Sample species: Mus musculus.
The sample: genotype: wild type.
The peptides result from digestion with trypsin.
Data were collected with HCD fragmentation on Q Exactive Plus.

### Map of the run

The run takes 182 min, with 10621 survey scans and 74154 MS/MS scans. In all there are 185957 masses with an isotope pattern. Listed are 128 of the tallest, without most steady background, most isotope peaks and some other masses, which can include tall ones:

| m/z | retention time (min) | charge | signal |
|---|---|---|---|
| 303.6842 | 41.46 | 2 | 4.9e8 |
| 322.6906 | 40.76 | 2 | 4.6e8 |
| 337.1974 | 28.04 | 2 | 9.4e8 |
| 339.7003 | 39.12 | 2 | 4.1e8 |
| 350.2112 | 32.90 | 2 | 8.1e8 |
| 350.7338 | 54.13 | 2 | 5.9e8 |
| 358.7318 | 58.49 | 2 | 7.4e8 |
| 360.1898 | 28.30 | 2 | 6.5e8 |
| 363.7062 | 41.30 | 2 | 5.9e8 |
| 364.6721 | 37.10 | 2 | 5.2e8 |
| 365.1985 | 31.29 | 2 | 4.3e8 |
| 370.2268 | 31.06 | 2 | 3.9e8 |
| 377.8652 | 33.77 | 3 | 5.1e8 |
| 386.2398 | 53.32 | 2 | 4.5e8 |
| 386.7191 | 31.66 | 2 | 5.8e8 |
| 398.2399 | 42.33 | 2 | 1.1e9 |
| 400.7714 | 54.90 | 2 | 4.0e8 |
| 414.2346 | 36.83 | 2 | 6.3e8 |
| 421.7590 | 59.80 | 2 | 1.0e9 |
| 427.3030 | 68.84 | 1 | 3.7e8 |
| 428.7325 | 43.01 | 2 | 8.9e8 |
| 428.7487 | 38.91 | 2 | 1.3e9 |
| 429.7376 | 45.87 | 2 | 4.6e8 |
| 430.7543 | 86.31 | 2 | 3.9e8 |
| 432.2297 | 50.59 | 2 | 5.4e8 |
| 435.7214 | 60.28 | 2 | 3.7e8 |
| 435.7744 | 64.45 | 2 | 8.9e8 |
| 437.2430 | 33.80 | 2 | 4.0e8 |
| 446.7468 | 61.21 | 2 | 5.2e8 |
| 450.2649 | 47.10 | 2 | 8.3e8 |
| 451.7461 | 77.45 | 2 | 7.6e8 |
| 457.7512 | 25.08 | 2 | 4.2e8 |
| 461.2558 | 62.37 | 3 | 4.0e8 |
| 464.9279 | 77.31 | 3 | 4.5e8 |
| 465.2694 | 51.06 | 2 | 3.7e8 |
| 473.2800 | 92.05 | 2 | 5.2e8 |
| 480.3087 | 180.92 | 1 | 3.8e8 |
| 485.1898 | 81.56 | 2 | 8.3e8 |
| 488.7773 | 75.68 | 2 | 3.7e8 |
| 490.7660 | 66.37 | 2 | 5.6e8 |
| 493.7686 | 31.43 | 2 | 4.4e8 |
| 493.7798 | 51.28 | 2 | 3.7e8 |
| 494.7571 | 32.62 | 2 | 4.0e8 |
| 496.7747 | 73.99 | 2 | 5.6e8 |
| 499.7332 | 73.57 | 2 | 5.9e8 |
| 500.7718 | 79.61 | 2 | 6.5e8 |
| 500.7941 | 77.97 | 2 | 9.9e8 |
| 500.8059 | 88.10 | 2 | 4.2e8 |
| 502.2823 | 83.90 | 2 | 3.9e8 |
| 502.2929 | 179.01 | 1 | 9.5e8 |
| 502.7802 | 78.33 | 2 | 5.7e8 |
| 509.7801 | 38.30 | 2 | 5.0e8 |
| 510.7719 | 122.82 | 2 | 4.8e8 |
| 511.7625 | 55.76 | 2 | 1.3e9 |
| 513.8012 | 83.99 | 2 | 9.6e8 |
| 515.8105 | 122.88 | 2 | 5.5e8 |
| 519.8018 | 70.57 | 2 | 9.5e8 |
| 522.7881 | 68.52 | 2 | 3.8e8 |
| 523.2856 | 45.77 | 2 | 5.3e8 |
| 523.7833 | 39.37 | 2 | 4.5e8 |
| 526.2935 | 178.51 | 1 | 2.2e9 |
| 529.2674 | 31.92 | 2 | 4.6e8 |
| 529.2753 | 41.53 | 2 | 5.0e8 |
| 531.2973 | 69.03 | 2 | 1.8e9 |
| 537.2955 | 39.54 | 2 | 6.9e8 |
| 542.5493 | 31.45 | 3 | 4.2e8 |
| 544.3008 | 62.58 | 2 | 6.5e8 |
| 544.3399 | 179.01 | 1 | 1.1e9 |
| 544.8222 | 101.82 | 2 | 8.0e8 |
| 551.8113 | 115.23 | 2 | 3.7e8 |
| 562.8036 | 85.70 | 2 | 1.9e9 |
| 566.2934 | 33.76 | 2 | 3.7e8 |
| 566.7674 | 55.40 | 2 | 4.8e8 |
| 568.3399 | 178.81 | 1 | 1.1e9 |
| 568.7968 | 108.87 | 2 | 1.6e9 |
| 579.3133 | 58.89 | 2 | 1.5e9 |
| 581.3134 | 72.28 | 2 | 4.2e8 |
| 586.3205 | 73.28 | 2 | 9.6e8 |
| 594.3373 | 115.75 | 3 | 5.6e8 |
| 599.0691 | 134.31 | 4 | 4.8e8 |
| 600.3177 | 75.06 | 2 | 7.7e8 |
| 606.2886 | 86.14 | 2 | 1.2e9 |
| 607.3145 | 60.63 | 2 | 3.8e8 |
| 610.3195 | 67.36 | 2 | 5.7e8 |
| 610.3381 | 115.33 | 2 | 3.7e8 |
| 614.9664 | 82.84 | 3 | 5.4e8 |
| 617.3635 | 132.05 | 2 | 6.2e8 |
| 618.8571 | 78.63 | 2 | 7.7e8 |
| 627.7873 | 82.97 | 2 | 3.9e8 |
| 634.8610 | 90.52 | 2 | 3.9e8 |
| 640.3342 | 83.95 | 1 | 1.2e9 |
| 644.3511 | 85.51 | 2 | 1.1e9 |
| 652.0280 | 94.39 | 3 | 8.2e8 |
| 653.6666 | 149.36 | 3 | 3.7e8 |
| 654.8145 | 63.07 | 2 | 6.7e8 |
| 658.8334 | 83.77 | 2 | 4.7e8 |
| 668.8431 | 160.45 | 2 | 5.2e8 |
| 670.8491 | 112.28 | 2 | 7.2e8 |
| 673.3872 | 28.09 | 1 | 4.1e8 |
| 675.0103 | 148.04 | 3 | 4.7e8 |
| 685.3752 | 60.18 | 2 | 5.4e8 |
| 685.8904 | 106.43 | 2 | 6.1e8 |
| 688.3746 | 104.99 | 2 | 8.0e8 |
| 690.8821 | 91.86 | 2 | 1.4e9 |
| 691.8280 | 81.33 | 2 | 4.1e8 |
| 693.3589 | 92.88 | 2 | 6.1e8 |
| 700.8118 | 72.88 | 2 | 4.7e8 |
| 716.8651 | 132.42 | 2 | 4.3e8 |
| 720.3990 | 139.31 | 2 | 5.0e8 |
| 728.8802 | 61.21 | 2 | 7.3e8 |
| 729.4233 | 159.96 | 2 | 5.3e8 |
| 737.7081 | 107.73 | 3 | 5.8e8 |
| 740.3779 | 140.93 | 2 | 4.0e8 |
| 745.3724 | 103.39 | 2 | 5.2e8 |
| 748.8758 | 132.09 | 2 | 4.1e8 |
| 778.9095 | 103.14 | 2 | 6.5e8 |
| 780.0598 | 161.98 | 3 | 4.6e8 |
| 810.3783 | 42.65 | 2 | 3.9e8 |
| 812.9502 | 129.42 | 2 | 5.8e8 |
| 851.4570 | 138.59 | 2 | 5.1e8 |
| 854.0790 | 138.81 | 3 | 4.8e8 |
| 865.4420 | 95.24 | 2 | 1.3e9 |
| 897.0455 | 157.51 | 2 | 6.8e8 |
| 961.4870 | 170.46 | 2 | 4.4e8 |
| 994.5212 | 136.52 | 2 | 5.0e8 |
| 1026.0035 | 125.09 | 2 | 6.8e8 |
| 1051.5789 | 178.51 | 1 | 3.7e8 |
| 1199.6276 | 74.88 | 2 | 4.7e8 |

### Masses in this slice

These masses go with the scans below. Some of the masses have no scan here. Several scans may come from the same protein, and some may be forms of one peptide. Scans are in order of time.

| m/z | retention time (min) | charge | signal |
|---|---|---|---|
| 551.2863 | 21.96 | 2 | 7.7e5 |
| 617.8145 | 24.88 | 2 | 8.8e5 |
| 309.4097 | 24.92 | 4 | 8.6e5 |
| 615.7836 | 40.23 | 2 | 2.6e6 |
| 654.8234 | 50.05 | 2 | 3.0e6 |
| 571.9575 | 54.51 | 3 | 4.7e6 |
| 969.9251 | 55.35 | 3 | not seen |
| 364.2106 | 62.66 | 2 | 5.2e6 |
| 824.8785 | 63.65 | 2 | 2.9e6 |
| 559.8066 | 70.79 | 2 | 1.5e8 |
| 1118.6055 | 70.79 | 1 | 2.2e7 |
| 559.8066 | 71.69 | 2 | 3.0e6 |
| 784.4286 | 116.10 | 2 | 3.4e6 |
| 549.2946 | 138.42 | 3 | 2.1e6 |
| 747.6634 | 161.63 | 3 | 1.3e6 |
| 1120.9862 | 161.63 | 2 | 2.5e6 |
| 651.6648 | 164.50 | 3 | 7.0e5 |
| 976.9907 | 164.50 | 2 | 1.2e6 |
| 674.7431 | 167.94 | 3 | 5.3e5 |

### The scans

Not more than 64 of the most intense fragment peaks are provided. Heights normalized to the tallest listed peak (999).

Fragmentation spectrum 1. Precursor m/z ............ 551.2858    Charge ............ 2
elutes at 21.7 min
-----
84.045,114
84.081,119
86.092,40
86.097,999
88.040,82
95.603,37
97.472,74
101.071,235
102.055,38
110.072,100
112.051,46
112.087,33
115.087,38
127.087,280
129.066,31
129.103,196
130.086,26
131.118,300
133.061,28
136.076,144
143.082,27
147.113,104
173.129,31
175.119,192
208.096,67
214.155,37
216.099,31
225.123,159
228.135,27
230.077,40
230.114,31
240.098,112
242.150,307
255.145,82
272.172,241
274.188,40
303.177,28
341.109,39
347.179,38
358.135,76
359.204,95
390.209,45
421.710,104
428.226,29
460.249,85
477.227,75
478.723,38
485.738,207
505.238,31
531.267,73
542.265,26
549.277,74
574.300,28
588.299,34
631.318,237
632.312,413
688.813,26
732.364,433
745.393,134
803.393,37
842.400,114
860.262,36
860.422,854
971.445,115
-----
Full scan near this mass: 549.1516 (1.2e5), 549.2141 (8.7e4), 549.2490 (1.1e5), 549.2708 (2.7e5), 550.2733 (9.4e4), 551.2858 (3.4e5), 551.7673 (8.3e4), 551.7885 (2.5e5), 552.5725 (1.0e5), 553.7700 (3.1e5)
Peak identities: 175.119 y1; 272.172 y2; 359.204 y3; 460.249 y4; 574.300 y5; 631.318 y6; 732.364 y7; 860.422 y8; 242.150 b2; 255.145 y2-NH3; 421.710 y8-H2O²⁺; 971.445 y9-NH3; 485.738 y9-H2O²⁺; 225.123 b2-NH3; 214.155 a2; 216.099 int. NT; 230.114 int. QT; 84.045 immonium Q-NH3; 86.097 immonium L/I; 101.071 immonium Q; 112.087 immonium R-NH3
Top candidate: IQQTGNTSPR - firm

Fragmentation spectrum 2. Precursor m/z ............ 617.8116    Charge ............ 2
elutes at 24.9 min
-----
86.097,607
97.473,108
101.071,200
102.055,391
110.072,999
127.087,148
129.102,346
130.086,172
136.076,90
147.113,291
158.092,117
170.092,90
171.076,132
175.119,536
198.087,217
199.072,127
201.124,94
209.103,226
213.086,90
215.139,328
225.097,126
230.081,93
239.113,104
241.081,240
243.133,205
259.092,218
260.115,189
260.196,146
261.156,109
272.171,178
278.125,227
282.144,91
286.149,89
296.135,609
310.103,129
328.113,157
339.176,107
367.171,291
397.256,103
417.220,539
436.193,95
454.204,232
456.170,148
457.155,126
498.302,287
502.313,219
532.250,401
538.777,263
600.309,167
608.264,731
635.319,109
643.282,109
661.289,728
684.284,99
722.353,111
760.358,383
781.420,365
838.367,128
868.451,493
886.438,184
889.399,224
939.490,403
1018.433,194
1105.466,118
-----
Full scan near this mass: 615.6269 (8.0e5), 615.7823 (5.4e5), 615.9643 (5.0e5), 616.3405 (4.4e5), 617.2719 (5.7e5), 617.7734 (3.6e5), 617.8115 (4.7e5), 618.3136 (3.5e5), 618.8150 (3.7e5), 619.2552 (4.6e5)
Peak identities: 147.113 y1; 260.196 y2; 397.256 y3; 498.302 y4; 781.420 y7; 868.451 y8; 939.490 y9; 538.777 y10²⁺; 296.135 b3; 367.171 b4; 454.204 b5; 838.367 b9; 129.102 y1-H2O; 130.086 y1-NH3; 278.125 b3-H2O; 436.193 b5-H2O; 339.176 a4; 86.097 immonium L/I; 110.072 immonium H
Top candidate: ASHASPADTHLK - firm
Apparently also in the isolation window: QSEEVEDGGGAR (2+), giving 175.119 y1; 417.220 y5; 532.250 y6; 661.289 y7; 760.358 y8; 889.399 y9

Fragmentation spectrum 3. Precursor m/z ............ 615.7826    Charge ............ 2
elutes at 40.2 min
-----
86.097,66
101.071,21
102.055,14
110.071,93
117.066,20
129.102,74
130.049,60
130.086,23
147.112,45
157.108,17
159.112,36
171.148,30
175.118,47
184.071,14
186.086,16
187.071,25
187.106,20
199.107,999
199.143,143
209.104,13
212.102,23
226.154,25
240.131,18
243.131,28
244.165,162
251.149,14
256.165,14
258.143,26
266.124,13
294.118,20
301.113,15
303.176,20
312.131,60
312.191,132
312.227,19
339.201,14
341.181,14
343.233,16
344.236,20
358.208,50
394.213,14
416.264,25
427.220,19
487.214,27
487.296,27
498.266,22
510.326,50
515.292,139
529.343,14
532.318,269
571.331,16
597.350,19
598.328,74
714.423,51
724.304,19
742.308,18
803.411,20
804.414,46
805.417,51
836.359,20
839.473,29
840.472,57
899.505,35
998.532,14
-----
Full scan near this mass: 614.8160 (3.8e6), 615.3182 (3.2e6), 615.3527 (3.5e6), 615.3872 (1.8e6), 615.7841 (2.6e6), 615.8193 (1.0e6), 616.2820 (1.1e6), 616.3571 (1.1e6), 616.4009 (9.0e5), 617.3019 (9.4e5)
Peak identities: 147.112 y1; 358.208 y3; 836.359 y7; 487.214 y8²⁺; 187.106 b2; 258.143 b3; 742.308 b7; 129.102 y1-H2O; 130.086 y1-NH3; 341.181 y3-NH3; 240.131 b3-H2O; 312.131 b6-H2O²⁺; 724.304 b7-H2O; 159.112 a2; 110.071 immonium H
Top candidate: SVAHN(deam)MTMPNK - fair

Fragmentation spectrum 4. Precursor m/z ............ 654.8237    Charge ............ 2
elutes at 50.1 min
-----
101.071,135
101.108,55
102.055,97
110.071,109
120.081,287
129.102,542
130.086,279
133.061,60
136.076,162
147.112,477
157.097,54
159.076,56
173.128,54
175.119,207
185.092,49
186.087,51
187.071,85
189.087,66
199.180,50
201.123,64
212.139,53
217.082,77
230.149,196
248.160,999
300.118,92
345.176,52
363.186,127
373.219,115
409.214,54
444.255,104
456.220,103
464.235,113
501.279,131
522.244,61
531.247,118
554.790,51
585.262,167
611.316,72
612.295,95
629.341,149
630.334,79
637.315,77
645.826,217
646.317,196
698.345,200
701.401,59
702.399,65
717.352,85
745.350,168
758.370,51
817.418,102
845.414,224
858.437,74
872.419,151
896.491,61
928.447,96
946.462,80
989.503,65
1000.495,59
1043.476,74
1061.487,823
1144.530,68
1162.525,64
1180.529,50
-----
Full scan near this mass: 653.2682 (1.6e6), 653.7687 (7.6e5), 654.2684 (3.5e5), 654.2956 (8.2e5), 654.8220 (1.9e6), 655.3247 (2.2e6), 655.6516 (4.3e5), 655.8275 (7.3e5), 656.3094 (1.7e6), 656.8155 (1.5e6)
Peak identities: 147.112 y1; 248.160 y2; 363.186 y3; 464.235 y4; 185.092 b2; 456.220 b4; 585.262 b5; 698.345 b6; 845.414 b7; 946.462 b8; 1061.487 b9; 531.247 b9²⁺; 1162.525 b10; 129.102 y1-H2O; 130.086 y1-NH3; 230.149 y2-H2O; 345.176 y3-H2O; 928.447 b8-H2O; 1043.476 b9-H2O; 522.244 b9-H2O²⁺; 1144.530 b10-H2O; 157.097 a2; 817.418 a7; 189.087 int. TD-CO; 217.082 int. TD; 101.108 immonium K; 102.055 immonium E; 120.081 immonium F
Top candidate: PSRDELFTDTK - firm

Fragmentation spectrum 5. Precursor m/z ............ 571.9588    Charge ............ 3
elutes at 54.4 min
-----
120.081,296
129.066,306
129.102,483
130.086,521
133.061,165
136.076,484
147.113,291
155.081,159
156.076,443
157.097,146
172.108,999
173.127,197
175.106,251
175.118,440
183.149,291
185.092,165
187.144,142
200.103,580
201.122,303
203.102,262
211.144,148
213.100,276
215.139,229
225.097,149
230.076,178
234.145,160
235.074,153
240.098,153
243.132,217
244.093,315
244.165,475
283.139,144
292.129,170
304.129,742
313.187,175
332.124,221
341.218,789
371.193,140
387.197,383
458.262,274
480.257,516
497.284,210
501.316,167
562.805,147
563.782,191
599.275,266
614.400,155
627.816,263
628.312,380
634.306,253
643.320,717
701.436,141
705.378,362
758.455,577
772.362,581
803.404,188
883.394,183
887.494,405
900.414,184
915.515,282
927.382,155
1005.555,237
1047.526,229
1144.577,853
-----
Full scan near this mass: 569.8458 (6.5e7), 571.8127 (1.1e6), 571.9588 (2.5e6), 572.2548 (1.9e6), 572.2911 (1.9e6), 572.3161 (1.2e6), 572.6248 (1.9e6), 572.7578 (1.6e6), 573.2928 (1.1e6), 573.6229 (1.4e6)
Peak identities: 147.113 y1; 244.165 y2; 501.316 y4; 614.400 y5; 701.436 y6; 758.455 y7; 887.494 y8; 1047.526 y9; 1144.577 y10; 129.066 b1; 200.103 b2; 313.187 b3; 129.102 y1-H2O; 130.086 y1-NH3; 563.782 y10-H2O²⁺; 627.816 y11-H2O²⁺; 628.312 y11-NH3²⁺; 172.108 a2; 371.193 int. LEQ
Top candidate: (cam)-AALEQPC(cam)EGSLTRPK - good

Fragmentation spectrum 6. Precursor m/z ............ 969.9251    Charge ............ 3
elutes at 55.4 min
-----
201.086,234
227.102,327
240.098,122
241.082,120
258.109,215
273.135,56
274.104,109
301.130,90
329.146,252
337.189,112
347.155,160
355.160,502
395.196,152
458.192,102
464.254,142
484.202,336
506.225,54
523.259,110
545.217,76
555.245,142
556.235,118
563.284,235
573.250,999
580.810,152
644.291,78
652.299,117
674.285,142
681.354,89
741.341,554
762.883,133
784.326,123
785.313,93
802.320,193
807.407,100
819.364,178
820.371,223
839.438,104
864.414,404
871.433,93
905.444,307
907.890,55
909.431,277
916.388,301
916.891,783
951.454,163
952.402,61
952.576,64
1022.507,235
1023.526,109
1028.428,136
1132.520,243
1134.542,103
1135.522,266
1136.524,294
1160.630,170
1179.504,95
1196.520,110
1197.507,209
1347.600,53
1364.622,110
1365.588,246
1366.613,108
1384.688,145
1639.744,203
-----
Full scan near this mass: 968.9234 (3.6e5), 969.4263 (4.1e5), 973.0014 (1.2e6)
Peak identities: no ion series assigned
Top candidate: no reliable match

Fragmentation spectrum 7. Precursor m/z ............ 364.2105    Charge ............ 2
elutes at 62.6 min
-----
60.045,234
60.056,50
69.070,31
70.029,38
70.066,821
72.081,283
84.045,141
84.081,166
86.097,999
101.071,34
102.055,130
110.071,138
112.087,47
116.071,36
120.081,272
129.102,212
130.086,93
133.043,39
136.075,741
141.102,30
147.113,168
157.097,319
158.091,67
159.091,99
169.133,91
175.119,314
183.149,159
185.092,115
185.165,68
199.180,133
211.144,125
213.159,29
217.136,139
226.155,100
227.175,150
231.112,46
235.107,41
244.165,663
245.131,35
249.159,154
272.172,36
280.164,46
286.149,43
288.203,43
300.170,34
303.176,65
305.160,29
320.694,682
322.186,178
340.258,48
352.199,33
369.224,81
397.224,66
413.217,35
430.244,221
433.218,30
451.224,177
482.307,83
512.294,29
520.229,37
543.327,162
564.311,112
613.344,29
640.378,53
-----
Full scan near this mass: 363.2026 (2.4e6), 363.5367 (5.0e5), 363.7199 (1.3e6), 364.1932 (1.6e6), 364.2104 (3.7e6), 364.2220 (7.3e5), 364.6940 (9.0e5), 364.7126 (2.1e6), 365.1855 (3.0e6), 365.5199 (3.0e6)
Peak identities: 175.119 y1; 430.244 y4; 543.327 y5; 640.378 y6; 320.694 y6²⁺; 185.092 b2; 158.091 y1-NH3; 413.217 y4-NH3; 280.164 b3-H2O; 60.045 a1; 157.097 a2; 183.149 int. PL-CO; 211.144 int. PL; 70.066 immonium P; 86.097 immonium L/I; 112.087 immonium R-NH3
Top candidate: SPLSPAR - tentative / SPPASLR - speculative
The evidence is split between these peptides.

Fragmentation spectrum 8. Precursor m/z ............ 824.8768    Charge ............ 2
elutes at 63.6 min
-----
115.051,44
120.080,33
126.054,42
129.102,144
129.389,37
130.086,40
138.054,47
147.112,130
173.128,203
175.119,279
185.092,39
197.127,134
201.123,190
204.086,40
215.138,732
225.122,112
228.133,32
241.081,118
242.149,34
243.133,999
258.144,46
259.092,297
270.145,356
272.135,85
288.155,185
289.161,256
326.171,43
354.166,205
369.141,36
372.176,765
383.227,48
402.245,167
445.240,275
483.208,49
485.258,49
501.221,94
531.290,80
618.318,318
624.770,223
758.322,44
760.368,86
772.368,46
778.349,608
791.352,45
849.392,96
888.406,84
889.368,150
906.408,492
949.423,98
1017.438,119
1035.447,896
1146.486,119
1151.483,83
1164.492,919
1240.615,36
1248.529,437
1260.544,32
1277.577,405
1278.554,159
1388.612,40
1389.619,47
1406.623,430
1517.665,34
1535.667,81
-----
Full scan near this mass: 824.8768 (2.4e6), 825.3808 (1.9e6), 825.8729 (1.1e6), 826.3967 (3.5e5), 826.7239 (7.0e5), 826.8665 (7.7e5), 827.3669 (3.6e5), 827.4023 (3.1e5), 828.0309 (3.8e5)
Peak identities: 175.119 y1; 289.161 y2; 402.245 y3; 531.290 y4; 618.318 y5; 778.349 y6; 906.408 y7; 1035.447 y8; 1164.492 y9; 1277.577 y10; 1406.623 y11; 1535.667 y12; 243.133 b2; 372.176 b3; 485.258 b4; 272.135 y2-NH3; 1017.438 y8-H2O; 1146.486 y9-H2O; 1260.544 y10-NH3; 1388.612 y11-H2O; 225.122 b2-H2O; 354.166 b3-H2O; 215.138 a2; 228.133 int. IN; 241.081 int. EE-H2O; 259.092 int. EE; 501.221 int. EELE; 1389.619 y11-H2O 13C
Top candidate: IEELEEQC(cam)SEINR - firm

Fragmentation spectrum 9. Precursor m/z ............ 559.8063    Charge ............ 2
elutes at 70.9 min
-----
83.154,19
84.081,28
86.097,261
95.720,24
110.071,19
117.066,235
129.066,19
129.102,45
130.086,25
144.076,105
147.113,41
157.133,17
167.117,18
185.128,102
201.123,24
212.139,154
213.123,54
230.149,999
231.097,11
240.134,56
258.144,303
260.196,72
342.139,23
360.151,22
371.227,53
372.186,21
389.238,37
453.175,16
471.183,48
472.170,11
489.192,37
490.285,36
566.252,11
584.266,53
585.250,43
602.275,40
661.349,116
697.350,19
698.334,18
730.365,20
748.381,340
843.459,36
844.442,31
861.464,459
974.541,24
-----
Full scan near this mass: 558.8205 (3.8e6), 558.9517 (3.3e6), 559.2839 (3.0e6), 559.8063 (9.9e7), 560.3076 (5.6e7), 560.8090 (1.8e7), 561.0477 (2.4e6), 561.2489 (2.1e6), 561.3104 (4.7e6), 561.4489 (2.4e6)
Peak identities: 147.113 y1; 260.196 y2; 389.238 y3; 490.285 y4; 861.464 y7; 258.144 b2; 730.365 b6; 129.102 y1-H2O; 130.086 y1-NH3; 371.227 y3-H2O; 843.459 y7-H2O; 844.442 y7-NH3; 240.134 b2-H2O; 230.149 a2; 231.097 int. TQ(deam); 372.186 int. EKN; 84.081 immonium K-NH3; 86.097 immonium L/I
Top candidate: EKEKNTQ(deam)LK - firm

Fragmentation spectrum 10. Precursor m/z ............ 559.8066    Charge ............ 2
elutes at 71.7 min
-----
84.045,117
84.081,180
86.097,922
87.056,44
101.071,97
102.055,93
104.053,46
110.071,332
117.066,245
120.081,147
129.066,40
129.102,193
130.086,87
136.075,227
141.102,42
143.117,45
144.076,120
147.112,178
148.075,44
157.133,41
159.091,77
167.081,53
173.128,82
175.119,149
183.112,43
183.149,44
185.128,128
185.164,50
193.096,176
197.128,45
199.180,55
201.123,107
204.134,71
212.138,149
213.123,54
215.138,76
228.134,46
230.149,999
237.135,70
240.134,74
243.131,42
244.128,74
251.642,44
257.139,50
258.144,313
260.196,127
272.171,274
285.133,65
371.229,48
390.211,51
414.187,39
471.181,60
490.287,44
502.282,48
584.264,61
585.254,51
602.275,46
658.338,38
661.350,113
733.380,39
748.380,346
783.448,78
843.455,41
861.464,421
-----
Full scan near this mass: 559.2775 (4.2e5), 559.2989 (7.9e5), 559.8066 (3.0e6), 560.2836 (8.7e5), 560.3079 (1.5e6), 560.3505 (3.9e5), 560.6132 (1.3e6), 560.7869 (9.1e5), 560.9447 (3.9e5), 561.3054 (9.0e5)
The same precursor as scan 9. The peaks in common include scan 9's b2, y1, y2, y4 and y7.
Peak identities: 147.112 y1; 260.196 y2; 490.287 y4; 861.464 y7; 258.144 b2; 129.102 y1-H2O; 130.086 y1-NH3; 371.229 y3-H2O; 237.135 y4-NH3²⁺; 843.455 y7-H2O; 240.134 b2-H2O; 102.055 a1; 230.149 a2; 215.138 int. Q(deam)L-CO; 243.131 int. Q(deam)L; 84.045 immonium E-H2O; 84.081 immonium K-NH3; 86.097 immonium L/I; 87.056 immonium N
Top candidate: EKEKNTQ(deam)LK - fair / EKEKN(deam)TQLK - speculative
Too few site-determining ions to place the modification firmly.

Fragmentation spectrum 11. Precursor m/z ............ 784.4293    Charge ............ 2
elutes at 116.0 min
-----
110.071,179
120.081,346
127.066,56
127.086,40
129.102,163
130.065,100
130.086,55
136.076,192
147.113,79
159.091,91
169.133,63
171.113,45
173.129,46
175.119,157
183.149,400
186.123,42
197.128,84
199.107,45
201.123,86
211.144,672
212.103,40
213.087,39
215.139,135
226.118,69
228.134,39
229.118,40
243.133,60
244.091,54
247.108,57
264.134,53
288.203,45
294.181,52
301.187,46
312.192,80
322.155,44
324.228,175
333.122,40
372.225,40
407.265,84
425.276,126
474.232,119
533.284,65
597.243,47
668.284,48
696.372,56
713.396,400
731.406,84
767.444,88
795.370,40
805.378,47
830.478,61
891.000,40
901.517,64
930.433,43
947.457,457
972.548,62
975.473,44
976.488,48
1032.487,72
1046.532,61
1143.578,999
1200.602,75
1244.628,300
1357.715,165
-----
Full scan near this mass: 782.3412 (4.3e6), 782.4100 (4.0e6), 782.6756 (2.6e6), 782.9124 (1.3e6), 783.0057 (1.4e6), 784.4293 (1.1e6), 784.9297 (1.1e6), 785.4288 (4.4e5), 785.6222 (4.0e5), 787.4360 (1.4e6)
Peak identities: 175.119 y1; 533.284 y4; 947.457 y8; 474.232 y8²⁺; 1046.532 y9; 1143.578 y10; 1244.628 y11; 1357.715 y12; 211.144 b2; 324.228 b3; 425.276 b4; 930.433 y8-NH3; 407.265 b4-H2O; 183.149 a2; 169.133 int. PV-CO; 171.113 int. TP-CO; 197.128 int. PV; 199.107 int. TP; 212.103 int. NP; 215.139 int. IT; 244.091 int. EN; 294.181 int. PVP; 312.192 int. ITP; 120.081 immonium F
Top candidate: PLITPVPTSENPFR - firm

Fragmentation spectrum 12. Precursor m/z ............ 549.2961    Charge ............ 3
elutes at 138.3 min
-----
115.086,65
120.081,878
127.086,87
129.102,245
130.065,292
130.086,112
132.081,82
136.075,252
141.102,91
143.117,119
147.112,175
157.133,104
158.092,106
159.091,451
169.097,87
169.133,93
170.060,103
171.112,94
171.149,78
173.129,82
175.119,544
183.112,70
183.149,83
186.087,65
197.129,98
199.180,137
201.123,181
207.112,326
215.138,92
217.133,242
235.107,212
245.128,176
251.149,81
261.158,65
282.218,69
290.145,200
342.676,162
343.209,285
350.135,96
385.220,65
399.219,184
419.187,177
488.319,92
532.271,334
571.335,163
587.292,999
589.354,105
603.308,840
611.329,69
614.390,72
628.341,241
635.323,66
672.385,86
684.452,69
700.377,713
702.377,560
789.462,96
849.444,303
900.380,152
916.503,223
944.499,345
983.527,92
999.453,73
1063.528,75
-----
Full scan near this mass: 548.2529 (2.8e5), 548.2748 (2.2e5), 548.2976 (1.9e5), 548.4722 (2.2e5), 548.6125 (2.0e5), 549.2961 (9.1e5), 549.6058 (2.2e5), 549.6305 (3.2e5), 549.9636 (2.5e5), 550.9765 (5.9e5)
Peak identities: 175.119 y1; 290.145 y2; 419.187 y3; 532.271 y4; 603.308 y5; 702.377 y6; 849.444 y7; 587.292 b5; 700.377 b6; 399.219 b7²⁺; 944.499 b8; 158.092 y1-NH3; 672.385 a6; 916.503 a8; 143.117 int. VA-CO; 171.112 int. VA; 217.133 int. FP-CO; 245.128 int. FP; 120.081 immonium F
Top candidate: ARFPDLPFVALEDR - firm

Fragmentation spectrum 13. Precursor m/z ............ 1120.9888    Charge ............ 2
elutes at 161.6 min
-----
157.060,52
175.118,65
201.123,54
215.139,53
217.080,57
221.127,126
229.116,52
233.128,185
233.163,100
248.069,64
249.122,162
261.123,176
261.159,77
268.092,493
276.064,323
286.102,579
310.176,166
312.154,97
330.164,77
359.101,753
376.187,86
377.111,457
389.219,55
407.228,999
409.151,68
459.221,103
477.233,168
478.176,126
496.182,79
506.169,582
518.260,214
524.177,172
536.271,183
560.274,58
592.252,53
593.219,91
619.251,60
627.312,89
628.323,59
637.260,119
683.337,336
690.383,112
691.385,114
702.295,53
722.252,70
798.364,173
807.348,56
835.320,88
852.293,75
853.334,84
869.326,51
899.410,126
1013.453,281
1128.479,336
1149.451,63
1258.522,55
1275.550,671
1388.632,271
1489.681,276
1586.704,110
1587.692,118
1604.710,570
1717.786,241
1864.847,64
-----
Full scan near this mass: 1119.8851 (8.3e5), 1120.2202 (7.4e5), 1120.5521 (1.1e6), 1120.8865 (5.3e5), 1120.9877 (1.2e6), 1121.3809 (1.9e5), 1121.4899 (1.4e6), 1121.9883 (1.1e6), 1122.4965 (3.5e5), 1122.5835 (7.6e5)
Peak identities: 310.176 y2; 407.228 y3; 536.271 y4; 683.337 y5; 798.364 y6; 899.410 y7; 1013.453 y8; 1128.479 y9; 1275.550 y10; 1388.632 y11; 1489.681 y12; 1604.710 y13; 1717.786 y14; 1864.847 y15; 276.064 b2; 377.111 b3; 524.177 b4; 637.260 b5; 853.334 b7; 389.219 y3-H2O; 518.260 y4-H2O; 1258.522 y10-NH3; 1586.704 y13-H2O; 1587.692 y13-NH3; 359.101 b3-H2O; 506.169 b4-H2O; 619.251 b5-H2O; 835.320 b7-H2O; 248.069 a2; 496.182 a4; 201.123 int. ID-CO; 215.139 int. TL; 217.080 int. DT; 221.127 int. TF-CO; 229.116 int. ID; 233.128 int. PY-CO; 233.163 int. FI-CO; 249.122 int. TF; 261.123 int. PY; 261.159 int. FI; 312.154 int. IDT-H2O; 330.164 int. IDT; 376.187 int. FID; 409.151 int. C(cam)TF; 477.233 int. TFID
Top candidate: N(deam)C(cam)TFIDTLFDNTDFEPYK - firm

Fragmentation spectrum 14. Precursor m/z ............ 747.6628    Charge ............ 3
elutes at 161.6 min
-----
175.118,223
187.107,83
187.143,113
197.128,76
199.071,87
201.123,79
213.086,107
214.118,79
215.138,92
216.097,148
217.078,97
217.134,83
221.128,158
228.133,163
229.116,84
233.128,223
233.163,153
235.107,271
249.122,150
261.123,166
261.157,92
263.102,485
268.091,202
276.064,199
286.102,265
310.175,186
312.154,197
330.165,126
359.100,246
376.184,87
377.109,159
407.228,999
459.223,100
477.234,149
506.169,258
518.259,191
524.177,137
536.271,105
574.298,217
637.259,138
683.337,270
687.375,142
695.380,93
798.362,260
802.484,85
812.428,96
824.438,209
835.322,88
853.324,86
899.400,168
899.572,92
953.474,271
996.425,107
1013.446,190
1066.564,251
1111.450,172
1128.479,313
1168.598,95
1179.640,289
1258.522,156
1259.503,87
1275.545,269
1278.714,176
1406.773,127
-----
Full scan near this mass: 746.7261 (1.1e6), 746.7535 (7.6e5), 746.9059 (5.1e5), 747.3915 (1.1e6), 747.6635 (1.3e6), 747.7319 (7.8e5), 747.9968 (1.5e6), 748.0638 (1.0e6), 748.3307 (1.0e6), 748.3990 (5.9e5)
The same neutral mass as scan 13, in a different charge state and at about the same time. The peaks in common include that scan's y3, y4, y5, y6, y7, y8, y9 and y10.
Peak identities: 310.175 y2; 407.228 y3; 536.271 y4; 683.337 y5; 798.362 y6; 899.400 y7; 1013.446 y8; 1128.479 y9; 1275.545 y10; 276.064 b2; 377.109 b3; 524.177 b4; 637.259 b5; 853.324 b7; 518.259 y4-H2O; 996.425 y8-NH3; 1111.450 y9-NH3; 1258.522 y10-NH3; 359.100 b3-H2O; 506.169 b4-H2O; 835.322 b7-H2O; 187.143 int. TL-CO; 197.128 int. TL-H2O; 199.071 int. DT-H2O; 201.123 int. ID-CO; 215.138 int. TL; 216.097 int. NT; 217.078 int. DT; 221.128 int. TF-CO; 229.116 int. ID; 233.128 int. PY-CO; 233.163 int. FI-CO; 235.107 int. FD-CO; 249.122 int. TF; 261.123 int. PY; 261.157 int. FI; 263.102 int. FD; 312.154 int. IDT-H2O; 330.165 int. IDT; 376.184 int. FID; 477.234 int. TFID
Top candidate: N(deam)C(cam)TFIDTLFDNTDFEPYK - firm

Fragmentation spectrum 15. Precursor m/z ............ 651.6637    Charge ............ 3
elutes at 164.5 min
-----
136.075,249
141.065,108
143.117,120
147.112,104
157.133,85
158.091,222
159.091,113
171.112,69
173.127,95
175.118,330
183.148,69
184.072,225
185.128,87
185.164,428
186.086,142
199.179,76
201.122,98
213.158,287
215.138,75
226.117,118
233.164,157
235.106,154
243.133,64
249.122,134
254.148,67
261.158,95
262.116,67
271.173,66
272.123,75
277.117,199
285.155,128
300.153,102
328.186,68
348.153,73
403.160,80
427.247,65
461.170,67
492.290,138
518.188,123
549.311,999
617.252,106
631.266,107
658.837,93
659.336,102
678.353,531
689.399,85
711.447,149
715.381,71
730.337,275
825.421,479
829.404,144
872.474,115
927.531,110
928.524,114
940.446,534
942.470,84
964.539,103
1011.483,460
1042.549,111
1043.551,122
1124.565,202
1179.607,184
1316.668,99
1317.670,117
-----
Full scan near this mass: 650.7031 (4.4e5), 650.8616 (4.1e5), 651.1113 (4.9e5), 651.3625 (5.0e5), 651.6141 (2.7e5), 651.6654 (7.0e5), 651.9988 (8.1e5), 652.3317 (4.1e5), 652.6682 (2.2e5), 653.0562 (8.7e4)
Peak identities: 175.118 y1; 492.290 y4; 549.311 y5; 678.353 y6; 825.421 y7; 940.446 y8; 1011.483 y9; 1124.565 y10; 213.158 b2; 730.337 b7; 829.404 b8; 158.091 y1-NH3; 271.173 y2-NH3; 185.164 a2; 157.133 int. LA-CO; 185.128 int. LA; 233.164 int. FL-CO; 249.122 int. FE-CO; 261.158 int. FL; 262.116 int. GGF; 272.123 int. DGV; 277.117 int. FE; 300.153 int. LAD; 328.186 int. LVD; 403.160 int. MDGV; 461.170 int. VDMD
Top candidate: VLVDMDGVLADFEGGFLR - firm
Apparently also in the isolation window: NAVLFEAISLIIHHDSEPNLLVR (4+), giving 186.086 b2; 285.155 b3; 711.447 y6; 1042.549 y9; 1179.607 y10; 1316.668 y11

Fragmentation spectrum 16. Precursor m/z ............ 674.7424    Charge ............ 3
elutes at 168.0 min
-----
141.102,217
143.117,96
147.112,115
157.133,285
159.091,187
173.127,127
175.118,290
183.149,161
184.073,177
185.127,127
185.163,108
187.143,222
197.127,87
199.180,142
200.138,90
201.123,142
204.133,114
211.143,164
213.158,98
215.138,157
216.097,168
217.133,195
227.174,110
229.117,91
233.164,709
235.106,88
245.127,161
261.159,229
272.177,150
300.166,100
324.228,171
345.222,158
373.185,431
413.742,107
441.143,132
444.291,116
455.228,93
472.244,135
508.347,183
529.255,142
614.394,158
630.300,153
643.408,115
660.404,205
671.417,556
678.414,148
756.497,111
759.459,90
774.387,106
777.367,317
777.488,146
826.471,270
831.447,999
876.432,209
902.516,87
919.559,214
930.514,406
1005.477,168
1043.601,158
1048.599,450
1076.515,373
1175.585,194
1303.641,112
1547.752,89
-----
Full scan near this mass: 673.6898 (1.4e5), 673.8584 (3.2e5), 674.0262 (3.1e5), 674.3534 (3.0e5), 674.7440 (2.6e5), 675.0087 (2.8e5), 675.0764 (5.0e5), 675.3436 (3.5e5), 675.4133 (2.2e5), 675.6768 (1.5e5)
Peak identities: 175.118 y1; 345.222 y3; 444.291 y4; 614.394 y6; 671.417 y7; 831.447 y8; 930.514 y9; 1043.601 y10; 185.127 b2; 508.347 b5; 157.133 a2; 324.228 int. IPI
Top candidate: AIPILLASTVLVC(cam)GGLVGLR - firm
Apparently also in the isolation window: FLSQPFQVAEVFTGHMGK (3+), giving 147.112 y1; 204.133 y2; 261.159 b2; 529.255 y5; 630.300 y6; 777.367 y7; 876.432 y8; 1005.477 y9; 1076.515 y10; 1175.585 y11; 1303.641 y12; 1547.752 y14

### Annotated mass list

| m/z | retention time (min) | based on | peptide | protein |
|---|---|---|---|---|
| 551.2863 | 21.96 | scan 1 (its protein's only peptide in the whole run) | IQQTGNTSPR | Csnk1e (rests on one peptide) |
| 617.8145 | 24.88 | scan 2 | ASHASPADTHLK | Homer2 |
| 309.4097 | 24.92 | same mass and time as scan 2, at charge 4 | ASHASPADTHLK | Homer2 |
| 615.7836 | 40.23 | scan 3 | SVAHN(deam)MTMPNK (uncertain) | Gabra1 (or a close relative), if the peptide is right |
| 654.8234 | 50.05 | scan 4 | PSRDELFTDTK | Cpt2 |
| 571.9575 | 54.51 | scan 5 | (cam)-AALEQPC(cam)EGSLTRPK | Cplx2 |
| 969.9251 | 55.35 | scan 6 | unknown | - |
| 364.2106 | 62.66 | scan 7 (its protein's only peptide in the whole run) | SPLSPAR (only a guess) | Micall2, if the peptide is right (rests on one peptide) |
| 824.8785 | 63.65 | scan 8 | IEELEEQC(cam)SEINR | Homer2 |
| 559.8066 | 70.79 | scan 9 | EKEKNTQ(deam)LK | Homer2 |
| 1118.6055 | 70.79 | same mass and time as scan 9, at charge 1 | EKEKNTQ(deam)LK | Homer2 |
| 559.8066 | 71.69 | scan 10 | EKEKNTQ(deam)LK (site uncertain) | Homer2 |
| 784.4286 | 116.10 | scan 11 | PLITPVPTSENPFR | Gng3 |
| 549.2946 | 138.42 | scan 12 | ARFPDLPFVALEDR | Nt5m |
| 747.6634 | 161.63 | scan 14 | N(deam)C(cam)TFIDTLFDNTDFEPYK | Sv2c |
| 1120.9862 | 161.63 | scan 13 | N(deam)C(cam)TFIDTLFDNTDFEPYK | Sv2c |
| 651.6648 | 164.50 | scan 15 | VLVDMDGVLADFEGGFLR | Nt5m |
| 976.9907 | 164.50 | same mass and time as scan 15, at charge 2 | VLVDMDGVLADFEGGFLR | Nt5m |
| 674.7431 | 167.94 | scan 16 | AIPILLASTVLVC(cam)GGLVGLR | Sv2c |

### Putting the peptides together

- Scans 2, 8, 9 and 10: 3 peptides of Homer protein homolog 2 (Homer2, Q9QWW1). These scans cover residues 152-163 and 229-250 of its 354 residues.
- Scans 12 and 15: 2 peptides of 5'(3')-deoxyribonucleotidase, mitochondrial (Nt5m, Q8VCE6). These scans cover residues 30-47 and 51-64 of its 220 residues.
- Scans 13, 14 and 16: 2 peptides of Synaptic vesicle glycoprotein 2C (Sv2c, Q69ZS6). These scans cover residues 534-551 and 698-717 of its 727 residues.